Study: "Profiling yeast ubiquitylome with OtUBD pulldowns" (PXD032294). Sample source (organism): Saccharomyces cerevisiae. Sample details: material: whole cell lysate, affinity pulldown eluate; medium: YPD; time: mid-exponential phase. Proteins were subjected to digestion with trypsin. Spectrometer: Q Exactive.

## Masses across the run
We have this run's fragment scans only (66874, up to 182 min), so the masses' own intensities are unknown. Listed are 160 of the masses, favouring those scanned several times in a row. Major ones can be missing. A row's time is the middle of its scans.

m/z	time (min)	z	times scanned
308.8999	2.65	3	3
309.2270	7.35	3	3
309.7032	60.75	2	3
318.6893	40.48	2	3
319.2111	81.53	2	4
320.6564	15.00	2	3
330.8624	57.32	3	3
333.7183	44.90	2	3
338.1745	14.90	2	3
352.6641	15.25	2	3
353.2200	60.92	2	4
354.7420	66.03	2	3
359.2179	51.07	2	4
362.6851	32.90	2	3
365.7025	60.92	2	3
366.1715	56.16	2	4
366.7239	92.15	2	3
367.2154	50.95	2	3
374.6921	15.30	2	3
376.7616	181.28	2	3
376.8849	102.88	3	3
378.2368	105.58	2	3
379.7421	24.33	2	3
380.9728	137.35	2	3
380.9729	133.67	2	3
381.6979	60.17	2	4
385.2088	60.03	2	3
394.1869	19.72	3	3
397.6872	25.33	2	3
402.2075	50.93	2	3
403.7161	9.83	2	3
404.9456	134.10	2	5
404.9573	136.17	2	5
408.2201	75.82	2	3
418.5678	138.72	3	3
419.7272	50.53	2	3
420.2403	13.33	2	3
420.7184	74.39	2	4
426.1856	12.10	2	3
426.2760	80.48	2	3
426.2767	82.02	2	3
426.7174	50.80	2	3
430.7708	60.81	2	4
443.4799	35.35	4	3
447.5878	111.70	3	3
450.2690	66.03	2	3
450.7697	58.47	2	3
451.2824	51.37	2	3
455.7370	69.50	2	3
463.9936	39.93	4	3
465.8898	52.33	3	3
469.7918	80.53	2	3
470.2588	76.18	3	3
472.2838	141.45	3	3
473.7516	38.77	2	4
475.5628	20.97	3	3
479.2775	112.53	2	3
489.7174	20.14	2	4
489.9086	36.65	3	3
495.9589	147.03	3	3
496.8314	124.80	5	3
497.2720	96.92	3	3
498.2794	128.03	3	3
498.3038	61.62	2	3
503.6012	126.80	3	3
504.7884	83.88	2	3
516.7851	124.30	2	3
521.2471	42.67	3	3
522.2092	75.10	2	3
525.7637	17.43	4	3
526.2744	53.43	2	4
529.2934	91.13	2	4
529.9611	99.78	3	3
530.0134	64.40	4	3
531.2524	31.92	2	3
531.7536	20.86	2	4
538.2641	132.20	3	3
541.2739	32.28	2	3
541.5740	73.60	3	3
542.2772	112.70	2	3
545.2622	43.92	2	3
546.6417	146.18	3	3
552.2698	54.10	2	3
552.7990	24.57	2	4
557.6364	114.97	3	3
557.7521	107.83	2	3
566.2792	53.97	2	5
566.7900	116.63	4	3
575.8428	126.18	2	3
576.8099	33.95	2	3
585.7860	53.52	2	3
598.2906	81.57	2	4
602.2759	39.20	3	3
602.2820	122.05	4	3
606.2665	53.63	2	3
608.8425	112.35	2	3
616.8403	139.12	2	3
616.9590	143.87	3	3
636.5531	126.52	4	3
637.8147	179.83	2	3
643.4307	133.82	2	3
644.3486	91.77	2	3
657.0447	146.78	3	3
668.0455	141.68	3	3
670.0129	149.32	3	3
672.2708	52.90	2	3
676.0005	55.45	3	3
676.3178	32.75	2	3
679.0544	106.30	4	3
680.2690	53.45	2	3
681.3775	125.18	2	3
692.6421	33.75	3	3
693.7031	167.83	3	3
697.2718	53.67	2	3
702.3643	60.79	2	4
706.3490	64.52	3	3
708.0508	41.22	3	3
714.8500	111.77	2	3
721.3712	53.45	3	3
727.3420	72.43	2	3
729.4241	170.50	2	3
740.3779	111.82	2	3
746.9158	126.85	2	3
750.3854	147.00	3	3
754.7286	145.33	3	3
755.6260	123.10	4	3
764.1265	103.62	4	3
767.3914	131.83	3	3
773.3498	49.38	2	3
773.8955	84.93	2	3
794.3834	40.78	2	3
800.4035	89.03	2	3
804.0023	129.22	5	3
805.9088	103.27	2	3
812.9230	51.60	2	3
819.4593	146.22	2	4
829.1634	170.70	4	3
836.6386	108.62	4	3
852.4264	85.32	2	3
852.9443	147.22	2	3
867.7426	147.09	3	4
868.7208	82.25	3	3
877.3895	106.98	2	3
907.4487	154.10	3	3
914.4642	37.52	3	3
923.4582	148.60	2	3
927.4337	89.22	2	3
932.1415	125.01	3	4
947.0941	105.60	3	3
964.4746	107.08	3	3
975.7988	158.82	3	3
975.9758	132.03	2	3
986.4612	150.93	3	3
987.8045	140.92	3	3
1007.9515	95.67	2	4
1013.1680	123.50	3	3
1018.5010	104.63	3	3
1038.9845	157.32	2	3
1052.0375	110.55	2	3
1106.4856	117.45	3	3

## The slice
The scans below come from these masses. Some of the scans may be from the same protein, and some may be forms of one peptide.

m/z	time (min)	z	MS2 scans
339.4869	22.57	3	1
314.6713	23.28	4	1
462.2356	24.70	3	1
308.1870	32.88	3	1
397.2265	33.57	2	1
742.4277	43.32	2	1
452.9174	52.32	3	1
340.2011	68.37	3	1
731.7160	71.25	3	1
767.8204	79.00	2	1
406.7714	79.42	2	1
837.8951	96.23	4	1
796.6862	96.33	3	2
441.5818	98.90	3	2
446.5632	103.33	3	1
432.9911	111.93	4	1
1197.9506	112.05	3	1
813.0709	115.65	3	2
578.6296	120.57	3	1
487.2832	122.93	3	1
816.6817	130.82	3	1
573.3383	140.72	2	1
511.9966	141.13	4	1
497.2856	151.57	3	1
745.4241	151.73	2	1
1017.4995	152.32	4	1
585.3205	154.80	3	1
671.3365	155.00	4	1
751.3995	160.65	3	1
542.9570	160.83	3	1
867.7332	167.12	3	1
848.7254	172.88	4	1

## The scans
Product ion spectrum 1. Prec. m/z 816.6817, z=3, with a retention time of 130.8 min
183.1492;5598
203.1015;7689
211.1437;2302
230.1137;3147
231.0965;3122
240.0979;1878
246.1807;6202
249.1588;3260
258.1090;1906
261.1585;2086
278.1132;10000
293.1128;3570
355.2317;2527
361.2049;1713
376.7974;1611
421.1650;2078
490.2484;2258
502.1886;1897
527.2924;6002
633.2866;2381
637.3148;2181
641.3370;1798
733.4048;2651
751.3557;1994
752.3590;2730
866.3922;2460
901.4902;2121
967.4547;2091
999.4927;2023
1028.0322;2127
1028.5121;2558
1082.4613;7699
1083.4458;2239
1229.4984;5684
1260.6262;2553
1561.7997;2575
Top candidate: TEGSYIYEQFM(+15.99)DTDNFEDVK at M+1
Assignment confidence: confident, 99%
Marked peaks: a2 at 203.1015; b2 at 231.0965; y2 at 246.1807; y3 at 361.2049; y4 at 490.2484; b6-H2O at 633.2866; y5 at 637.3148; y6 at 751.3557; y6 isotope at 752.3590; y7 at 866.3922; y9 at 1082.4613; y10 at 1229.4984

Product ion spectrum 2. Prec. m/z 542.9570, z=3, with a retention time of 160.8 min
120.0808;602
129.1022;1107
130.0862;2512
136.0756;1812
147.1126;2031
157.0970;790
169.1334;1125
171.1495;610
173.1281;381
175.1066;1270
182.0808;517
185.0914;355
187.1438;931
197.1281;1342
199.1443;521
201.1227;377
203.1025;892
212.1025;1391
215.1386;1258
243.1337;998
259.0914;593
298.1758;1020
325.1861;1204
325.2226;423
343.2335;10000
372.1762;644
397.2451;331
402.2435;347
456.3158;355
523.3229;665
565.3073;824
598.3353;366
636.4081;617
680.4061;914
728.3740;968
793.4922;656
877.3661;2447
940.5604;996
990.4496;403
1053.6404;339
Top candidate: VVIPNLLC(+45.99)YYNLR at M+1
Assignment confidence: confident, 99%
Marked peaks: Y immonium at 136.0756; a2 at 171.1495; b2 at 199.1443; int. IPN at 325.1861; y3 at 402.2435; b5 at 523.3229; y4 at 565.3073; b6 at 636.4081; y5 at 728.3740; y6 at 877.3661; y7 at 990.4496

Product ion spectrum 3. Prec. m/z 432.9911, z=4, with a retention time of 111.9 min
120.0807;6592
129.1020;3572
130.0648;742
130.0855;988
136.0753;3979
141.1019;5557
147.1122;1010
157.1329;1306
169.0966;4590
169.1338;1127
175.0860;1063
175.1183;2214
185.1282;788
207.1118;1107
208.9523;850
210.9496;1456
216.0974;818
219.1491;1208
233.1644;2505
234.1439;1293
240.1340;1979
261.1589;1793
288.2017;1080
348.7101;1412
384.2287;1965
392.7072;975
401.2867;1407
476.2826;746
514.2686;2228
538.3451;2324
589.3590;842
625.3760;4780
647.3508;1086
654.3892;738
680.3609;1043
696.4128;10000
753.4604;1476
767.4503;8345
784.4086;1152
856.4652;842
Top candidate: LFSQLISGVHYIHSK
Assignment confidence: probable, 90%
Marked peaks: F immonium at 120.0807; y1-H2O at 129.1020; y1-NH3 at 130.0855; Y immonium at 136.0753; y1 at 147.1122; a2 at 233.1644; y2 at 234.1439; b2 at 261.1589; y6++ at 392.7072; y9++ at 514.2686; y5 at 647.3508; y6 at 784.4086

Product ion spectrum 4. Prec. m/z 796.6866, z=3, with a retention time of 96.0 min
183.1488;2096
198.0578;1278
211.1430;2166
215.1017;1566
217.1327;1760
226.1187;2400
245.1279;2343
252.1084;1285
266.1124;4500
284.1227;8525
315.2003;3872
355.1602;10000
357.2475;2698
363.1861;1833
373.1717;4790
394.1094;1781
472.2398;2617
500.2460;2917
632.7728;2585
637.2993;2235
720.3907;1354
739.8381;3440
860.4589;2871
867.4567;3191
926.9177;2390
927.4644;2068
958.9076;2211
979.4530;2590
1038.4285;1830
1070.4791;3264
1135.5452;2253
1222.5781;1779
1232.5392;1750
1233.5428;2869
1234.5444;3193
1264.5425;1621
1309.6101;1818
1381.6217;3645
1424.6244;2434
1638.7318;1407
Top candidate: (+42.01)-ASTAVMM(+15.99)DVDSSGVNDLHHSEK
Assignment confidence: possible, 60%
Lower-ranked matches: (+42.01)-ASTAVM(+15.99)MDVDSSGVNDLHHSEK (unlikely, 35%)
These differ only in where the modification sits.
Marked peaks (first sequence): int. DV at 215.1017; b3-H2O at 284.1227; b4-H2O at 355.1602; y3 at 363.1861; b4 at 373.1717; int. MM(+15.99)D at 394.1094; b5 at 472.2398; y4 at 500.2460; y5 at 637.2993; y17++ at 958.9076; y8 at 979.4530; y10 at 1135.5452; y11 at 1222.5781; y12 at 1309.6101; y13 at 1424.6244; y15 at 1638.7318

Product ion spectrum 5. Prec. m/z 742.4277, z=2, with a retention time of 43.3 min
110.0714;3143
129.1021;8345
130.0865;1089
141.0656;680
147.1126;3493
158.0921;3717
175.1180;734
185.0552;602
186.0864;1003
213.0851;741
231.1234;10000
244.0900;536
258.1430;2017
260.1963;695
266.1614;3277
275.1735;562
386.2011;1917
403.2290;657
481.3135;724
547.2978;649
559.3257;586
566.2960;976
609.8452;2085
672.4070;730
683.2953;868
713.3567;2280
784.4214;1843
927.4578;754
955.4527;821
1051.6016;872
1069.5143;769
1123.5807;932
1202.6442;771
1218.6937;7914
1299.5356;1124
Top candidate: KHPAHLQLANNLK
Assignment confidence: probable, 90%
Marked peaks: H immonium at 110.0714; y1-H2O at 129.1021; y1-NH3 at 130.0865; y1 at 147.1126; y2 at 260.1963; b2 at 266.1614; b10-NH3++ at 547.2978; y5 at 559.3257; y11++ at 609.8452; y6 at 672.4070; y11 at 1218.6937

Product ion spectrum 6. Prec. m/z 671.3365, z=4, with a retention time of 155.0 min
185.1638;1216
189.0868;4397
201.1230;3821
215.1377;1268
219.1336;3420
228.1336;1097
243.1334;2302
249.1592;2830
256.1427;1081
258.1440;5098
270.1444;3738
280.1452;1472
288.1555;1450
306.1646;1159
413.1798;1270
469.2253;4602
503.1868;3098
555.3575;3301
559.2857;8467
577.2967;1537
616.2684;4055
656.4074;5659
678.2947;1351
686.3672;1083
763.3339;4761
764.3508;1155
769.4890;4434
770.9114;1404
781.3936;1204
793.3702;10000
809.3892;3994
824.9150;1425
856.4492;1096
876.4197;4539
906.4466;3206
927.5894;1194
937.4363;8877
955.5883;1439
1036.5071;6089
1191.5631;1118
Top candidate: YSDHIFLSLDKLESQISEW(+15.99)VEK
Assignment confidence: possible, 40%
Marked peaks: int. LS at 201.1230; int. LE-CO at 215.1377; int. LE at 243.1334; y2-H2O at 258.1440; y4-H2O++ at 280.1452; b4 at 503.1868; y4-H2O at 559.2857; y4 at 577.2967; b5 at 616.2684; b6 at 763.3339; b13++ at 781.3936; y6 at 793.3702; b14++ at 824.9150; b7 at 876.4197; y7 at 906.4466; b10 at 1191.5631

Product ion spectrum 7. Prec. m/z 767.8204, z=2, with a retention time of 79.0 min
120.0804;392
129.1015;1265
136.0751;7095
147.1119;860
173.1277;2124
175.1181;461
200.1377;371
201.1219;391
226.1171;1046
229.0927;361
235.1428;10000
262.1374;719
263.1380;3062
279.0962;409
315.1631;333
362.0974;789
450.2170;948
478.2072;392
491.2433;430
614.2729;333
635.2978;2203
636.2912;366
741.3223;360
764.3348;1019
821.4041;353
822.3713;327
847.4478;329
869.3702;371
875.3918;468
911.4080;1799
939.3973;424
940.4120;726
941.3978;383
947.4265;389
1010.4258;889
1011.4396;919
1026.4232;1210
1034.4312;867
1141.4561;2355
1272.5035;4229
Top candidate: YVMDDFEGQTSDK
Assignment confidence: confident, 99%
Marked peaks: F immonium at 120.0804; y1-H2O at 129.1015; Y immonium at 136.0751; y1 at 147.1119; a2 at 235.1428; y2 at 262.1374; b2 at 263.1380; int. MDD at 362.0974; y4 at 450.2170; y6 at 635.2978; y7 at 764.3348; y8 at 911.4080; y9 at 1026.4232; y10 at 1141.4561; y11 at 1272.5035

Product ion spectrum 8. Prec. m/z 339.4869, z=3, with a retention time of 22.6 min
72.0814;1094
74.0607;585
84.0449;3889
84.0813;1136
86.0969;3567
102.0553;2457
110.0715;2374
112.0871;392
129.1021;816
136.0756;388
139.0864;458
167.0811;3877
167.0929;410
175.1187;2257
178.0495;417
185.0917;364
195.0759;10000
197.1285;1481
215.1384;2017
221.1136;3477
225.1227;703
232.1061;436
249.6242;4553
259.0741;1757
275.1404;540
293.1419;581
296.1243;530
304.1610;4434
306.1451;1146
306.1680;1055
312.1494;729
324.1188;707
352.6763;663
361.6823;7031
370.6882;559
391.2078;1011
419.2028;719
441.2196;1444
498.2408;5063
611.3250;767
Top candidate: EM(+15.99)ELGHER
Assignment confidence: confident, 99%
Marked peaks: E-H2O immonium at 84.0449; L/I immonium at 86.0969; a1 at 102.0553; H immonium at 110.0715; R-NH3 immonium at 112.0871; y1 at 175.1187; y3++ at 221.1136; y4++ at 249.6242; b2-H2O at 259.0741; y2 at 304.1610; y5++ at 306.1680; y6-H2O++ at 361.6823; y6++ at 370.6882; y3 at 441.2196; y4 at 498.2408; y5 at 611.3250

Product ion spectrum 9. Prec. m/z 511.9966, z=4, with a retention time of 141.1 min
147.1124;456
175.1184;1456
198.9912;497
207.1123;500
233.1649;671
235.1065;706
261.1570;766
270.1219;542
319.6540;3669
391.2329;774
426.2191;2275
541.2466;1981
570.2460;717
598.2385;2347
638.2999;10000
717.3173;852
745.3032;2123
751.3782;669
Top candidate: EWYHFPSSFLLPDNHR
Assignment confidence: probable, 90%
Marked peaks: y1 at 175.1184; int. SF-CO at 207.1123; int. FL-CO at 233.1649; int. SF at 235.1065; int. FL at 261.1570; y5++ at 319.6540; y3 at 426.2191; y4 at 541.2466; b4-H2O at 598.2385; y5 at 638.2999; b5-H2O at 745.3032; y6 at 751.3782

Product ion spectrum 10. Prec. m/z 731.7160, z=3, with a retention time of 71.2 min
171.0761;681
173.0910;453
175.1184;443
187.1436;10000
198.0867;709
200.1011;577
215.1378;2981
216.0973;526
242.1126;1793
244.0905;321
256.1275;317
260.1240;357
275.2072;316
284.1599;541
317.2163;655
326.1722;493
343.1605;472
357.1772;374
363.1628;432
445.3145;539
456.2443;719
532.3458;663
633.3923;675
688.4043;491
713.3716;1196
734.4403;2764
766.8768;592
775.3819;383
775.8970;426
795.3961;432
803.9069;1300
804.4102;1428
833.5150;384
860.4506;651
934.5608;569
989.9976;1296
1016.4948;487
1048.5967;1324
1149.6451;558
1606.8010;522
Top candidate: TISTALGN(+0.98)GNNTNTVTTSGLKK
Assignment confidence: likely, 75%
Lower-ranked matches: TISTALGNGN(+0.98)NTNTVTTSGLKK (unlikely, 10%); TISTALGNGNN(+0.98)TNTVTTSGLKK (unlikely, 10%)
These differ only in where the modification sits.
Marked peaks (first sequence): int. TA at 173.0910; a2 at 187.1436; int. NT-H2O at 198.0867; b2 at 215.1378; int. NT at 216.0973; int. STA-H2O at 242.1126; int. STA at 260.1240; y2 at 275.2072; b3-H2O at 284.1599; int. LGN(+0.98)G at 343.1605; int. ALGN(+0.98) at 357.1772; y4 at 445.3145; b5-H2O at 456.2443; y5 at 532.3458; y6 at 633.3923; y7 at 734.4403; y15-NH3++ at 766.8768; y15++ at 775.3819; y16-NH3++ at 795.3961; y16++ at 803.9069; y16++ isotope at 804.4102; y8 at 833.5150; y17++ at 860.4506; y9 at 934.5608; y20++ at 989.9976; y10 at 1048.5967; y11 at 1149.6451; y16 at 1606.8010

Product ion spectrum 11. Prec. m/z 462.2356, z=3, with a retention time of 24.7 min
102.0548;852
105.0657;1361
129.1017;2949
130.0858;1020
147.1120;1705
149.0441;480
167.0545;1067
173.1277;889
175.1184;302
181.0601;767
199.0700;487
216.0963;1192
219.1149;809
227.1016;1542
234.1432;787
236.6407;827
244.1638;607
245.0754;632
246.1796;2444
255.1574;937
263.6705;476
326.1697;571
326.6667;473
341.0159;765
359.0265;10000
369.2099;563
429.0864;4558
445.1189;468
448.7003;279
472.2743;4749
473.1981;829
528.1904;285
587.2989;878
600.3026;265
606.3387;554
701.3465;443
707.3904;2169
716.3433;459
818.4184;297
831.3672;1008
Top candidate: KKEPADEDPEVK
Assignment confidence: confident, 99%
Marked peaks: E immonium at 102.0548; b2++ at 129.1017; y1-NH3 at 130.0858; y1 at 147.1120; y4++ at 236.6407; y2 at 246.1796; int. PEV at 326.1697; b6-NH3++ at 326.6667; b3-NH3 at 369.2099; b8-NH3++ at 448.7003; y4 at 472.2743; int. PADED at 528.1904; y5 at 587.2989; y6 at 716.3433; y7 at 831.3672

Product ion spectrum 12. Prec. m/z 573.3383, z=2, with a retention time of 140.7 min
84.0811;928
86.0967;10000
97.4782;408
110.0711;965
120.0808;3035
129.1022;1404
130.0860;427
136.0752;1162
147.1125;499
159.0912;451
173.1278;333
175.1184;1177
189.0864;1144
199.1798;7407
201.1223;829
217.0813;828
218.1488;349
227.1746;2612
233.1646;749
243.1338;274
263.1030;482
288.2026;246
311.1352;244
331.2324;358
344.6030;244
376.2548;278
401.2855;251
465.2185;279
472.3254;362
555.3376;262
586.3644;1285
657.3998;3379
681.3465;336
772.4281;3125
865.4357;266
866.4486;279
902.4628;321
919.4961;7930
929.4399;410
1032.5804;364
Top candidate: LLFDANAILR
Assignment confidence: confident, 99%
Marked peaks: L/I immonium at 86.0967; F immonium at 120.0808; y1 at 175.1184; a2 at 199.1798; b2 at 227.1746; int. FD at 263.1030; y2 at 288.2026; y3 at 401.2855; y4 at 472.3254; y5 at 586.3644; y6 at 657.3998; y7 at 772.4281; y8-NH3 at 902.4628; y8 at 919.4961; y9 at 1032.5804

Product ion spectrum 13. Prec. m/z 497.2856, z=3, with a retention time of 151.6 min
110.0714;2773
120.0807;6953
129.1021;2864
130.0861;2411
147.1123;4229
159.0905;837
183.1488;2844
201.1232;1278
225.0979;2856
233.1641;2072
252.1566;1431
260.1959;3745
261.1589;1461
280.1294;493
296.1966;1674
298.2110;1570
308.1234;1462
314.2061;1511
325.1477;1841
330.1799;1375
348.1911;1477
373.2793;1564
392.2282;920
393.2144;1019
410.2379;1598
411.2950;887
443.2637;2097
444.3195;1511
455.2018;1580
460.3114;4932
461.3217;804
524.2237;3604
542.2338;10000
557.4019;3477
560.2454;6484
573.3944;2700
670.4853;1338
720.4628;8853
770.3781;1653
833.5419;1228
Top candidate: HSFTSPIFISLLK
Assignment confidence: confident, 99%
Marked peaks: H immonium at 110.0714; F immonium at 120.0807; y1-H2O at 129.1021; y1-NH3 at 130.0861; y1 at 147.1123; int. IS at 201.1232; b2 at 225.0979; int. IF-CO at 233.1641; y2 at 260.1959; int. IF at 261.1589; int. ISL-H2O at 296.1966; int. ISL at 314.2061; int. FIS-H2O at 330.1799; int. FIS at 348.1911; y3 at 373.2793; b4-H2O at 455.2018; y4 at 460.3114; b5-H2O at 542.2338; b5 at 560.2454; y5 at 573.3944; y6 at 720.4628; b7 at 770.3781; y7 at 833.5419

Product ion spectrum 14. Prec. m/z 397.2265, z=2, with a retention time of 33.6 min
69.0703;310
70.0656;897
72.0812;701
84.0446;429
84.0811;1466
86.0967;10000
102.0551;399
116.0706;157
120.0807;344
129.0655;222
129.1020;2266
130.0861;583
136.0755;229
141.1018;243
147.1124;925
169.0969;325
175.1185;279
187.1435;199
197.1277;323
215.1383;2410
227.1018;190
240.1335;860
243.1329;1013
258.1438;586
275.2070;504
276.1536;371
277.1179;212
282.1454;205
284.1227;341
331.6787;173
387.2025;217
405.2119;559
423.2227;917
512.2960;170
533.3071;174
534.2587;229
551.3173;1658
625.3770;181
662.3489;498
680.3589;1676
Top candidate: LAGYLEK
Assignment confidence: likely, 70%
Marked peaks: E-H2O immonium at 84.0446; K-NH3 immonium at 84.0811; L/I immonium at 86.0967; E immonium at 102.0551; int. AG at 129.0655; y1-H2O at 129.1020; y1-NH3 at 130.0861; Y immonium at 136.0755; y1 at 147.1124; int. LE-CO at 215.1383; int. LE at 243.1329; y2-H2O at 258.1438; y2 at 276.1536; y6-H2O++ at 331.6787; b4-H2O at 387.2025; b4 at 405.2119; y6-H2O at 662.3489; y6 at 680.3589

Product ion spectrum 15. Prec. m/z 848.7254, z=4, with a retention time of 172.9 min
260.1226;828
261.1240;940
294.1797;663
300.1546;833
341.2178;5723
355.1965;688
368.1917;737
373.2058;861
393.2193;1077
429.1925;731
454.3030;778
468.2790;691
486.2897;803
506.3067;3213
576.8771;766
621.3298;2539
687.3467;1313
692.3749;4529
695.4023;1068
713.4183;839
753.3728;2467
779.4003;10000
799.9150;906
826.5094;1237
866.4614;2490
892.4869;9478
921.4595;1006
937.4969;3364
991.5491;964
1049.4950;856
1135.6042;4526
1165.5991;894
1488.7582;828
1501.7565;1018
Top candidate: NILITSALPYVNNVPHLGNIIGSVLSADIFAR
Assignment confidence: probable, 90%
Marked peaks: int. TSA at 260.1226; int. PY at 261.1240; int. ADI at 300.1546; b3 at 341.2178; int. ITSA at 373.2058; y3 at 393.2193; b4 at 454.3030; y4 at 506.3067; y5 at 621.3298; int. PYVNNV at 687.3467; y6 at 692.3749; b7-H2O at 695.4023; b7 at 713.4183; y7 at 779.4003; b8 at 826.5094; y8 at 892.4869; y9 at 991.5491; y11 at 1135.6042

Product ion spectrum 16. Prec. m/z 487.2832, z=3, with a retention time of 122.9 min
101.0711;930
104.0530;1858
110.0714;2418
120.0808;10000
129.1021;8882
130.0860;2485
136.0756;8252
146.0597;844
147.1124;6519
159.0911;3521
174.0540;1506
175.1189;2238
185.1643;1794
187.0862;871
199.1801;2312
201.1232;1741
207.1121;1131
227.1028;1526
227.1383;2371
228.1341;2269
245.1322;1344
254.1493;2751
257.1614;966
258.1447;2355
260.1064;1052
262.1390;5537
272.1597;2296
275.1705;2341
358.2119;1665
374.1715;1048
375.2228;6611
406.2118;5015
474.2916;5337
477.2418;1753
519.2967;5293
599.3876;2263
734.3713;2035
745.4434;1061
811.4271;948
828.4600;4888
Top candidate: KPFIINDLIMQK
Assignment confidence: confident, 99%
Marked peaks: Q immonium at 101.0711; M immonium at 104.0530; F immonium at 120.0808; y1-H2O at 129.1021; y1-NH3 at 130.0860; y1 at 147.1124; y2-H2O at 257.1614; y2-NH3 at 258.1447; y2 at 275.1705; int. PFI at 358.2119; y3 at 406.2118; y4 at 519.2967; b5 at 599.3876; b7-NH3 at 811.4271; b7 at 828.4600

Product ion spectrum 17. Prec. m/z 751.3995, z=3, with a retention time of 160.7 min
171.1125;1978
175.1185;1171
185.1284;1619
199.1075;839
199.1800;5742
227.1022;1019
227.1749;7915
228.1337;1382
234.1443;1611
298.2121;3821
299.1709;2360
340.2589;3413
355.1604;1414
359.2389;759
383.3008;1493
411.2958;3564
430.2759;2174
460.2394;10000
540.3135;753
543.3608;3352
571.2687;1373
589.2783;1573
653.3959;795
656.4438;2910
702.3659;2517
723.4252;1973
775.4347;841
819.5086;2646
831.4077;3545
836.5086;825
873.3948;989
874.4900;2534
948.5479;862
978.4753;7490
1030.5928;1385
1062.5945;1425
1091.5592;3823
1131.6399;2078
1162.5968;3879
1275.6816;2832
Top candidate: INAIQLDYSTANEYIIAAIR
Assignment confidence: confident, 99%
Marked peaks: y1 at 175.1185; b2 at 228.1337; int. IIA at 298.2121; b3 at 299.1709; y3 at 359.2389; y4 at 430.2759; b5 at 540.3135; y5 at 543.3608; b6 at 653.3959; y6 at 656.4438; y7 at 819.5086; y8 at 948.5479; y9 at 1062.5945

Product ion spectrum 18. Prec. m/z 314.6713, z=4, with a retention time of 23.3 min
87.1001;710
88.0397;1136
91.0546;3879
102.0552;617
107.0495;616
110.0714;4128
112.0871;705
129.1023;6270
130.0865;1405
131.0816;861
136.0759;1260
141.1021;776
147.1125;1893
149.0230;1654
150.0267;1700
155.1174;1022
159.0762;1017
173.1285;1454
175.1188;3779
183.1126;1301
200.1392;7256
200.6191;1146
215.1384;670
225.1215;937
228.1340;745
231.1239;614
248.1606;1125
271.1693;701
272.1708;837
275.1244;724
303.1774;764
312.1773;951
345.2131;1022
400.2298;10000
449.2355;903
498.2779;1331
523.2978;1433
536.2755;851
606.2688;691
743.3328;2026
Top candidate: IASLKHDNETK
Assignment confidence: confident, 99%
Marked peaks: D immonium at 88.0397; E immonium at 102.0552; H immonium at 110.0714; y1-H2O at 129.1023; y1-NH3 at 130.0865; y1 at 147.1125; y2 at 248.1606; y9++ at 536.2755; y5 at 606.2688; y6 at 743.3328

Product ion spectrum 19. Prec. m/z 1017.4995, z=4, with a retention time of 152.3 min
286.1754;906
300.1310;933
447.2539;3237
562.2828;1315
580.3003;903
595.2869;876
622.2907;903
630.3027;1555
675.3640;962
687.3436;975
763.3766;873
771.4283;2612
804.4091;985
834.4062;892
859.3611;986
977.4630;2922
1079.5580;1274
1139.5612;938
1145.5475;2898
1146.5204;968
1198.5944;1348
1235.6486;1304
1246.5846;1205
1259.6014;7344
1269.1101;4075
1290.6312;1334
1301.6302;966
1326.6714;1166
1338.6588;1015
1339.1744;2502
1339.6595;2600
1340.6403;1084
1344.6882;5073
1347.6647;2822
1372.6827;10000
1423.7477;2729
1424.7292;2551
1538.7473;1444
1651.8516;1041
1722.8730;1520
Top candidate: no peptide assigned

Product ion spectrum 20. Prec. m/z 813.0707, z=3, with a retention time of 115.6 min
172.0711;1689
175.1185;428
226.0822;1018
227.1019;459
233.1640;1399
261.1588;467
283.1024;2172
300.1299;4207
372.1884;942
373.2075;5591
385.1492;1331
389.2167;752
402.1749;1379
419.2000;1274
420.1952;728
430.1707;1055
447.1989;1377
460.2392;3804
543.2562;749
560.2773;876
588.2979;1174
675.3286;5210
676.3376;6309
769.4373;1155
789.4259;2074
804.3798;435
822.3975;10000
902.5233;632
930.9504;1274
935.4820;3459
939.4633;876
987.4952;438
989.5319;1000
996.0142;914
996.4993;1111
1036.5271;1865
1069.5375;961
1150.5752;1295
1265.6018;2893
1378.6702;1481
Top candidate: GNQFLQENKLDNTLFSQSPEK
Assignment confidence: confident, 99%
Marked peaks: b2 at 172.0711; int. PE at 227.1019; int. FL-CO at 233.1640; int. FL at 261.1588; b3-NH3 at 283.1024; b3 at 300.1299; int. ENK at 372.1884; y3 at 373.2075; int. QFL at 389.2167; a4 at 419.2000; b4-NH3 at 430.1707; b4 at 447.1989; y4 at 460.2392; b5-NH3 at 543.2562; b5 at 560.2773; y5 at 588.2979; y6 at 675.3286; y7-H2O at 804.3798; y7 at 822.3975; y16-NH3++ at 930.9504; y8 at 935.4820; y16++ at 939.4633; y17-NH3++ at 987.4952; y17++ at 996.0142; y9 at 1036.5271; y18++ at 1069.5375; y10 at 1150.5752; y11 at 1265.6018; y12 at 1378.6702

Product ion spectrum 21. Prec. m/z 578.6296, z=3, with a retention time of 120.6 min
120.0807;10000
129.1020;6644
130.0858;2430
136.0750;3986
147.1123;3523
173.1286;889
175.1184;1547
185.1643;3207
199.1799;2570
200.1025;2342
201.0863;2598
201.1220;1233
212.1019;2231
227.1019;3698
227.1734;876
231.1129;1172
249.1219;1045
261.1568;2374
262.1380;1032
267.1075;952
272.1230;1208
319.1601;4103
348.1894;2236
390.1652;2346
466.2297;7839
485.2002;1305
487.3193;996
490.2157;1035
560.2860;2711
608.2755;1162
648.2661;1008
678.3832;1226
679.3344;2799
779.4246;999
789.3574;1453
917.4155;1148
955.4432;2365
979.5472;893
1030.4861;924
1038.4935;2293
Top candidate: LIEHGEFETVIFGDK
Assignment confidence: confident, 99%
Marked peaks: F immonium at 120.0807; y1-H2O at 129.1020; y1-NH3 at 130.0858; y1 at 147.1123; int. TV-CO at 173.1286; a2 at 199.1799; int. TV at 201.1220; b2 at 227.1734; int. IF at 261.1568; y2 at 262.1380; int. EH at 267.1075; y3 at 319.1601; y4 at 466.2297; y6 at 678.3832; b6 at 679.3344; y7 at 779.4246; b8 at 955.4432; b9-H2O at 1038.4935

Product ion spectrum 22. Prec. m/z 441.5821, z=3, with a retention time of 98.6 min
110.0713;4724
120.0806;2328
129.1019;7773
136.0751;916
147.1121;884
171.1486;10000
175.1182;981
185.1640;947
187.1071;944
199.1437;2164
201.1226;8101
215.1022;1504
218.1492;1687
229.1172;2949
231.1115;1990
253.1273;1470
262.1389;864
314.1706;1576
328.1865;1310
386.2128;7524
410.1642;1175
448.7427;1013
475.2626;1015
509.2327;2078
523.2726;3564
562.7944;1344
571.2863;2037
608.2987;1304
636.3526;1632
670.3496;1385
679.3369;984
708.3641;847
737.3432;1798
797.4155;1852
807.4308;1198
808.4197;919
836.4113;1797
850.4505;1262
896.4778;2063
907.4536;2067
Top candidate: unidentified

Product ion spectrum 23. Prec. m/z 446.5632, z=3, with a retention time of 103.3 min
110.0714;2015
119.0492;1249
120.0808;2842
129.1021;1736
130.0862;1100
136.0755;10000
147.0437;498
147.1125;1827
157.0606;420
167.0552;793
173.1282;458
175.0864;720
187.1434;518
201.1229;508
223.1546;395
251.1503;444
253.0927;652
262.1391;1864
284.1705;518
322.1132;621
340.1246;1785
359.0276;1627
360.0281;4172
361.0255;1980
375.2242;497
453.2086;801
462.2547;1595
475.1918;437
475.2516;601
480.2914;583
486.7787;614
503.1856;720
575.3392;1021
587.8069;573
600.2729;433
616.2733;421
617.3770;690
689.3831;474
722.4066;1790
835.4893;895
Top candidate: YSDHIFLSLDK
Assignment confidence: confident, 99%
Marked peaks: H immonium at 110.0714; F immonium at 120.0808; y1-H2O at 129.1021; y1-NH3 at 130.0862; Y immonium at 136.0755; y1 at 147.1125; int. LS-CO at 173.1282; int. LS at 201.1229; int. HI-CO at 223.1546; int. HI at 251.1503; int. DH at 253.0927; y2 at 262.1391; int. SDH-H2O at 322.1132; int. SDH at 340.1246; y3 at 375.2242; int. SDHI at 453.2086; y4 at 462.2547; a4 at 475.1918; y8++ at 486.7787; b4 at 503.1856; y5 at 575.3392; y10++ at 587.8069; b5 at 616.2733; y6 at 722.4066; y7 at 835.4893

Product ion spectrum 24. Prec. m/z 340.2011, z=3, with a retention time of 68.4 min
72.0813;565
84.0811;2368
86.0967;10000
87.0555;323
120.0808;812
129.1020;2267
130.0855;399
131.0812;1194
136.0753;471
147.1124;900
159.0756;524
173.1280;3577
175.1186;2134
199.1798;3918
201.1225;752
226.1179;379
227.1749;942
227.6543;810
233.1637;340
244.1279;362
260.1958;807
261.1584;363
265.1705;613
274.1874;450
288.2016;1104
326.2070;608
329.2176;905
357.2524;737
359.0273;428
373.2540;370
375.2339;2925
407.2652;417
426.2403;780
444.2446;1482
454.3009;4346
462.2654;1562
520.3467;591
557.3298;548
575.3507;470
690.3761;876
Top candidate: SLKDLSSLR
Assignment confidence: confident, 99%
Marked peaks: K-NH3 immonium at 84.0811; L/I immonium at 86.0967; a2 at 173.1280; y1 at 175.1186; b2 at 201.1225; int. KD at 244.1279; y2 at 288.2016; b3 at 329.2176; y3 at 375.2339; b4 at 444.2446; y4 at 462.2654; b5 at 557.3298; y5 at 575.3507; y6 at 690.3761

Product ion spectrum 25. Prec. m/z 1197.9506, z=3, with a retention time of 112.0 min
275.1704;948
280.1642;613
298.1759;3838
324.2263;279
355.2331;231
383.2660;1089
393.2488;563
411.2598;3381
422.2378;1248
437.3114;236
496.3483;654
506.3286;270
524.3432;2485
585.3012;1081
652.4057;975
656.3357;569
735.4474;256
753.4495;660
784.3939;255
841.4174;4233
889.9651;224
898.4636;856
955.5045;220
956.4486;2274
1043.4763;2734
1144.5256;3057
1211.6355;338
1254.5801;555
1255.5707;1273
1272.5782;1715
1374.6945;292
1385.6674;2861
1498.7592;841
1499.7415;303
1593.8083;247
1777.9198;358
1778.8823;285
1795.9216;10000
Top candidate: unassigned

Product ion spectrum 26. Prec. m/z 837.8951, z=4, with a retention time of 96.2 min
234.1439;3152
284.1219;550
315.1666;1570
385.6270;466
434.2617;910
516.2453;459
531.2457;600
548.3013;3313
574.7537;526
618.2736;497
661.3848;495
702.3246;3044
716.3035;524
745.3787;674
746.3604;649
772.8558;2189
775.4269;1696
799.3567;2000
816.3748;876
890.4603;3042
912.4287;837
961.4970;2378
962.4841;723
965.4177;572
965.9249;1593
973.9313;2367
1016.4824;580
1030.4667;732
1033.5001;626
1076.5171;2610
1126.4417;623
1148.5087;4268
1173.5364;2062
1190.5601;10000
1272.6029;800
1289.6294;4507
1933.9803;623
Top candidate: KADSESKSEADPEGLSNSNIVNDADNINSISK
Assignment confidence: confident, 99%
Marked peaks: y2 at 234.1439; int. ADP at 284.1219; b3 at 315.1666; y4 at 434.2617; b5 at 531.2457; y5 at 548.3013; b11++ at 574.7537; b6 at 618.2736; y6 at 661.3848; b14++ at 716.3035; b7 at 746.3604; b15++ at 772.8558; y7 at 775.4269; b16++ at 816.3748; y8 at 890.4603; y9 at 961.4970; b19-NH3++ at 965.4177; b19++ at 973.9313; b20++ at 1030.4667; b10 at 1033.5001; y10 at 1076.5171; b11 at 1148.5087; y11-NH3 at 1173.5364; y11 at 1190.5601; y12-NH3 at 1272.6029; y12 at 1289.6294

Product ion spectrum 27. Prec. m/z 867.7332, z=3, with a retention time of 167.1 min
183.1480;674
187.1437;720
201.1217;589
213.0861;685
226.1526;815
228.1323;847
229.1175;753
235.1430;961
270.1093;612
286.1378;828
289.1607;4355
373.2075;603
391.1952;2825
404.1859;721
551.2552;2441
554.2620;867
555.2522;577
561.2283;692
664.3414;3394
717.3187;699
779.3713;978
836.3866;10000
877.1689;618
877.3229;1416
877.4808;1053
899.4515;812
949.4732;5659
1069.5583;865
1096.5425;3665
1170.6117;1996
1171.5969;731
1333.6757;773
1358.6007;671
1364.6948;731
Top candidate: YVQYYLDPDSNFFLGDLFDGGR
Assignment confidence: confident, 99%
Marked peaks: int. LD-CO at 201.1217; int. DP at 213.0861; int. VQ at 228.1323; int. LD at 229.1175; a2 at 235.1430; int. LGD at 286.1378; y3 at 289.1607; b3 at 391.1952; y4 at 404.1859; y5 at 551.2552; b4 at 554.2620; int. PDSNF at 561.2283; y6 at 664.3414; b5 at 717.3187; y7 at 779.3713; y8 at 836.3866; y9 at 949.4732; y10 at 1096.5425; b11 at 1358.6007

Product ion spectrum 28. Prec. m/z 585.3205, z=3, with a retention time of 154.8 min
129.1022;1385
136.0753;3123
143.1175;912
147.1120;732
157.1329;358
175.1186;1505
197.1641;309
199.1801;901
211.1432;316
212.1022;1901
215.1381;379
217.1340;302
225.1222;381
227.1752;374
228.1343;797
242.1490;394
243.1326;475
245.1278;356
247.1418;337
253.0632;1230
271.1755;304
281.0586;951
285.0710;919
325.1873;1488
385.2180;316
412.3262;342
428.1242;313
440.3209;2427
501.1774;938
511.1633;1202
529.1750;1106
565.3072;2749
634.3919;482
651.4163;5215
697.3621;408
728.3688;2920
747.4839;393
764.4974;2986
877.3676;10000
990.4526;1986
Top candidate: KVVIPNLLC(+45.99)YYNLR
Assignment confidence: confident, 99%
Marked peaks: Y immonium at 136.0753; y1 at 175.1186; int. LL-CO at 199.1801; b2-NH3 at 211.1432; int. PN at 212.1022; int. LL at 227.1752; int. NL at 228.1343; y2-NH3 at 271.1755; int. IPN at 325.1873; y3-NH3 at 385.2180; a4 at 412.3262; b4 at 440.3209; y4 at 565.3072; b6-NH3 at 634.3919; b6 at 651.4163; y5 at 728.3688; b7 at 764.4974; y6 at 877.3676; y7 at 990.4526

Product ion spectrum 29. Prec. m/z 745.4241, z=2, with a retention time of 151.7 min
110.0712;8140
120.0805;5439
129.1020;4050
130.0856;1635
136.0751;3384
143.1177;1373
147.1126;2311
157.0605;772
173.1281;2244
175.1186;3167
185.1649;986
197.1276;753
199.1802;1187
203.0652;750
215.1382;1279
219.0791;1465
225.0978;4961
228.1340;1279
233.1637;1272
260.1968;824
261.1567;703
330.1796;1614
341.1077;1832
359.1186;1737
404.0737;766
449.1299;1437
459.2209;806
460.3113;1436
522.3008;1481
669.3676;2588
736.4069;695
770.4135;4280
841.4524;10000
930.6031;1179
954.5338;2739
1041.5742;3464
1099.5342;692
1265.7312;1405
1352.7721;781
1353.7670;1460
The same neutral mass as scan 13, in a different charge state and at about the same time. The peaks in common include that scan's b2, y1, y2 and y4.
Top candidate: HSFTSPIFISLLK
Assignment confidence: confident, 99%
Marked peaks: H immonium at 110.0712; F immonium at 120.0805; y1-H2O at 129.1020; y1-NH3 at 130.0856; y1 at 147.1126; b2 at 225.0978; y2 at 260.1968; b8++ at 459.2209; y4 at 460.3113; parent-H2O++ at 736.4069; y8 at 930.6031; y11 at 1265.7312; y12 at 1352.7721

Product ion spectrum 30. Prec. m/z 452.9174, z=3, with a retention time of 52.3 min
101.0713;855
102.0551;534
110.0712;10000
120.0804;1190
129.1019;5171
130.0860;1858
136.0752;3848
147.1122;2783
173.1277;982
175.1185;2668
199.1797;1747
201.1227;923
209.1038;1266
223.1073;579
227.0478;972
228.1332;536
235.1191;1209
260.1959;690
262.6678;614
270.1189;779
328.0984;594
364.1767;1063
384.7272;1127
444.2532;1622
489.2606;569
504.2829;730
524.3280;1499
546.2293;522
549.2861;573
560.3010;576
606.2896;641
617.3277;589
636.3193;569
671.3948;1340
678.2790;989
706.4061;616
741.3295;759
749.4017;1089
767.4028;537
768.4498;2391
Top candidate: HPAHLQLANN(+0.98)LK
Assignment confidence: possible, 40%
Lower-ranked matches: HPAHLQLAN(+0.98)NLK (unlikely, 35%)
These differ only in where the modification sits.
Marked peaks (first sequence): Q immonium at 101.0713; H immonium at 110.0712; y1-H2O at 129.1019; y1-NH3 at 130.0860; y1 at 147.1122; b2 at 235.1191; y2 at 260.1959; y4 at 489.2606; b10++ at 549.2861; y5 at 560.3010

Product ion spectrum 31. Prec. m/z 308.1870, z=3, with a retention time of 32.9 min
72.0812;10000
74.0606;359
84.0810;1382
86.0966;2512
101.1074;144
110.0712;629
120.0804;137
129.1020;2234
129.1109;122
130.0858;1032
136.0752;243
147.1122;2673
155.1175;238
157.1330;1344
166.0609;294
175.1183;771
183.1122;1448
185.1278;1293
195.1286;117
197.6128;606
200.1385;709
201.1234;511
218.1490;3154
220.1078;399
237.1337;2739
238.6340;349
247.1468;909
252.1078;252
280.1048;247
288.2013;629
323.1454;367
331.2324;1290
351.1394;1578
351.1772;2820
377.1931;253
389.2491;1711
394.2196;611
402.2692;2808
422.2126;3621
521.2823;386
Top candidate: VHNAVALAK
Assignment confidence: confident, 99%
Marked peaks: V immonium at 72.0812; y1++ at 74.0606; K-NH3 immonium at 84.0810; L/I immonium at 86.0966; K immonium at 101.1074; H immonium at 110.0712; y1-H2O at 129.1020; y1-NH3 at 130.0858; y1 at 147.1122; int. AL-CO at 157.1330; int. AL at 185.1278; y2-H2O at 200.1385; y2-NH3 at 201.1234; y2 at 218.1490; b2 at 237.1337; int. HN at 252.1078; int. HNA at 323.1454; y3 at 331.2324; b3 at 351.1772; a4 at 394.2196; y4 at 402.2692; b4 at 422.2126; b5 at 521.2823

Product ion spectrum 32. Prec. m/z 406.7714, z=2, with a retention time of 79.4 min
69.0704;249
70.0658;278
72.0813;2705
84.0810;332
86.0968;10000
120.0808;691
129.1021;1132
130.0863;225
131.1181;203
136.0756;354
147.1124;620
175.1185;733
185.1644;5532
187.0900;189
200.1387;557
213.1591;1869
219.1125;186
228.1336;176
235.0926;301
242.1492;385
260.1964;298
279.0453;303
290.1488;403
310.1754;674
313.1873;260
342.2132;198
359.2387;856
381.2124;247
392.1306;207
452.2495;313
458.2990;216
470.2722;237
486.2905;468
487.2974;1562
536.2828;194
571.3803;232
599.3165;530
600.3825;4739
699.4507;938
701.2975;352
Top candidate: IVLQALR
Assignment confidence: confident, 99%
Marked peaks: V immonium at 72.0813; L/I immonium at 86.0968; y1 at 175.1185; a2 at 185.1644; b2 at 213.1591; int. LQ at 242.1492; int. LQA at 313.1873; y3-NH3 at 342.2132; y3 at 359.2387; y4-NH3 at 470.2722; y4 at 487.2974; y5 at 600.3825; y6 at 699.4507

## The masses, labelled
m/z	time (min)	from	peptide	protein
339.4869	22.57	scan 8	EM(+15.99)ELGHER	MES1
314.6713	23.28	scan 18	IASLKHDNETK	RPN3
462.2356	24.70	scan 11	KKEPADEDPEVK	IES4
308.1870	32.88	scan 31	VHNAVALAK	MES1
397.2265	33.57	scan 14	LAGYLEK (uncertain)	-
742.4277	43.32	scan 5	KHPAHLQLANNLK	MES1
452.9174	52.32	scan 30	HPAHLQLANN(+0.98)LK (only a guess)	MES1, if the peptide is right
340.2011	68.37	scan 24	SLKDLSSLR	RPN3
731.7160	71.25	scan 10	TISTALGN(+0.98)GNNTNTVTTSGLKK (site uncertain)	VIP1
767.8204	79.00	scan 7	YVMDDFEGQTSDK	MES1
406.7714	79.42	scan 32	IVLQALR	VIP1
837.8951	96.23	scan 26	KADSESKSEADPEGLSNSNIVNDADNINSISK	VIP1
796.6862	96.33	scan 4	(+42.01)-ASTAVMM(+15.99)DVDSSGVNDLHHSEK (site uncertain)	RPN3
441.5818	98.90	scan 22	unknown	-
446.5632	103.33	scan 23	YSDHIFLSLDK	MES1
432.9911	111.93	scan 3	LFSQLISGVHYIHSK	FRK1
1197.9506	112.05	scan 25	unknown	-
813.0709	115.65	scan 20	GNQFLQENKLDNTLFSQSPEK	MES1
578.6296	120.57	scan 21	LIEHGEFETVIFGDK	VIP1
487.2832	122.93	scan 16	KPFIINDLIMQK	VIP1
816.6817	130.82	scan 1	TEGSYIYEQFM(+15.99)DTDNFEDVK at M+1	VIP1
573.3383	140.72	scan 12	LLFDANAILR	MES1
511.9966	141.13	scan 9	EWYHFPSSFLLPDNHR	ALG9
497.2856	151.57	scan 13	HSFTSPIFISLLK	VIP1
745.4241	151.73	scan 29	HSFTSPIFISLLK	VIP1
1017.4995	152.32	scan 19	unknown	-
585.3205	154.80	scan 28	KVVIPNLLC(+45.99)YYNLR	RPN3
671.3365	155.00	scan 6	YSDHIFLSLDKLESQISEW(+15.99)VEK (only a guess)	MES1, if the peptide is right
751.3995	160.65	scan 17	INAIQLDYSTANEYIIAAIR	RPN3
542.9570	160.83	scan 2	VVIPNLLC(+45.99)YYNLR at M+1	RPN3
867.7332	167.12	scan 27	YVQYYLDPDSNFFLGDLFDGGR	CDC1
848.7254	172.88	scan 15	NILITSALPYVNNVPHLGNIIGSVLSADIFAR	MES1

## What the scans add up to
- Scans 1, 10, 13, 16, 21, 26, 29 and 32: 7 peptides of Inositol hexakisphosphate and diphosphoinositol-pentakisphosphate kinase (VIP1, Q06685). These scans cover residues 90-142, 211-225, 262-273, 395-414, 559-571 and 587-593 of its 1146 residues.
- Scans 2, 4, 17, 18, 24 and 28: 6 peptides of 26S proteasome regulatory subunit RPN3 (RPN3, P40016). These scans cover residues 2-23, 56-64, 161-174, 220-230 and 279-298 of its 523 residues.
- Scans 5, 7, 8, 12, 15, 20, 23 and 31: 8 peptides of Methionine--tRNA ligase, cytoplasmic (MES1, P00958). These scans cover residues 12-24, 57-79, 150-158, 197-228, 378-388, 629-636 and 649-669 of its 751 residues. Scans 6 and 30 may belong here too.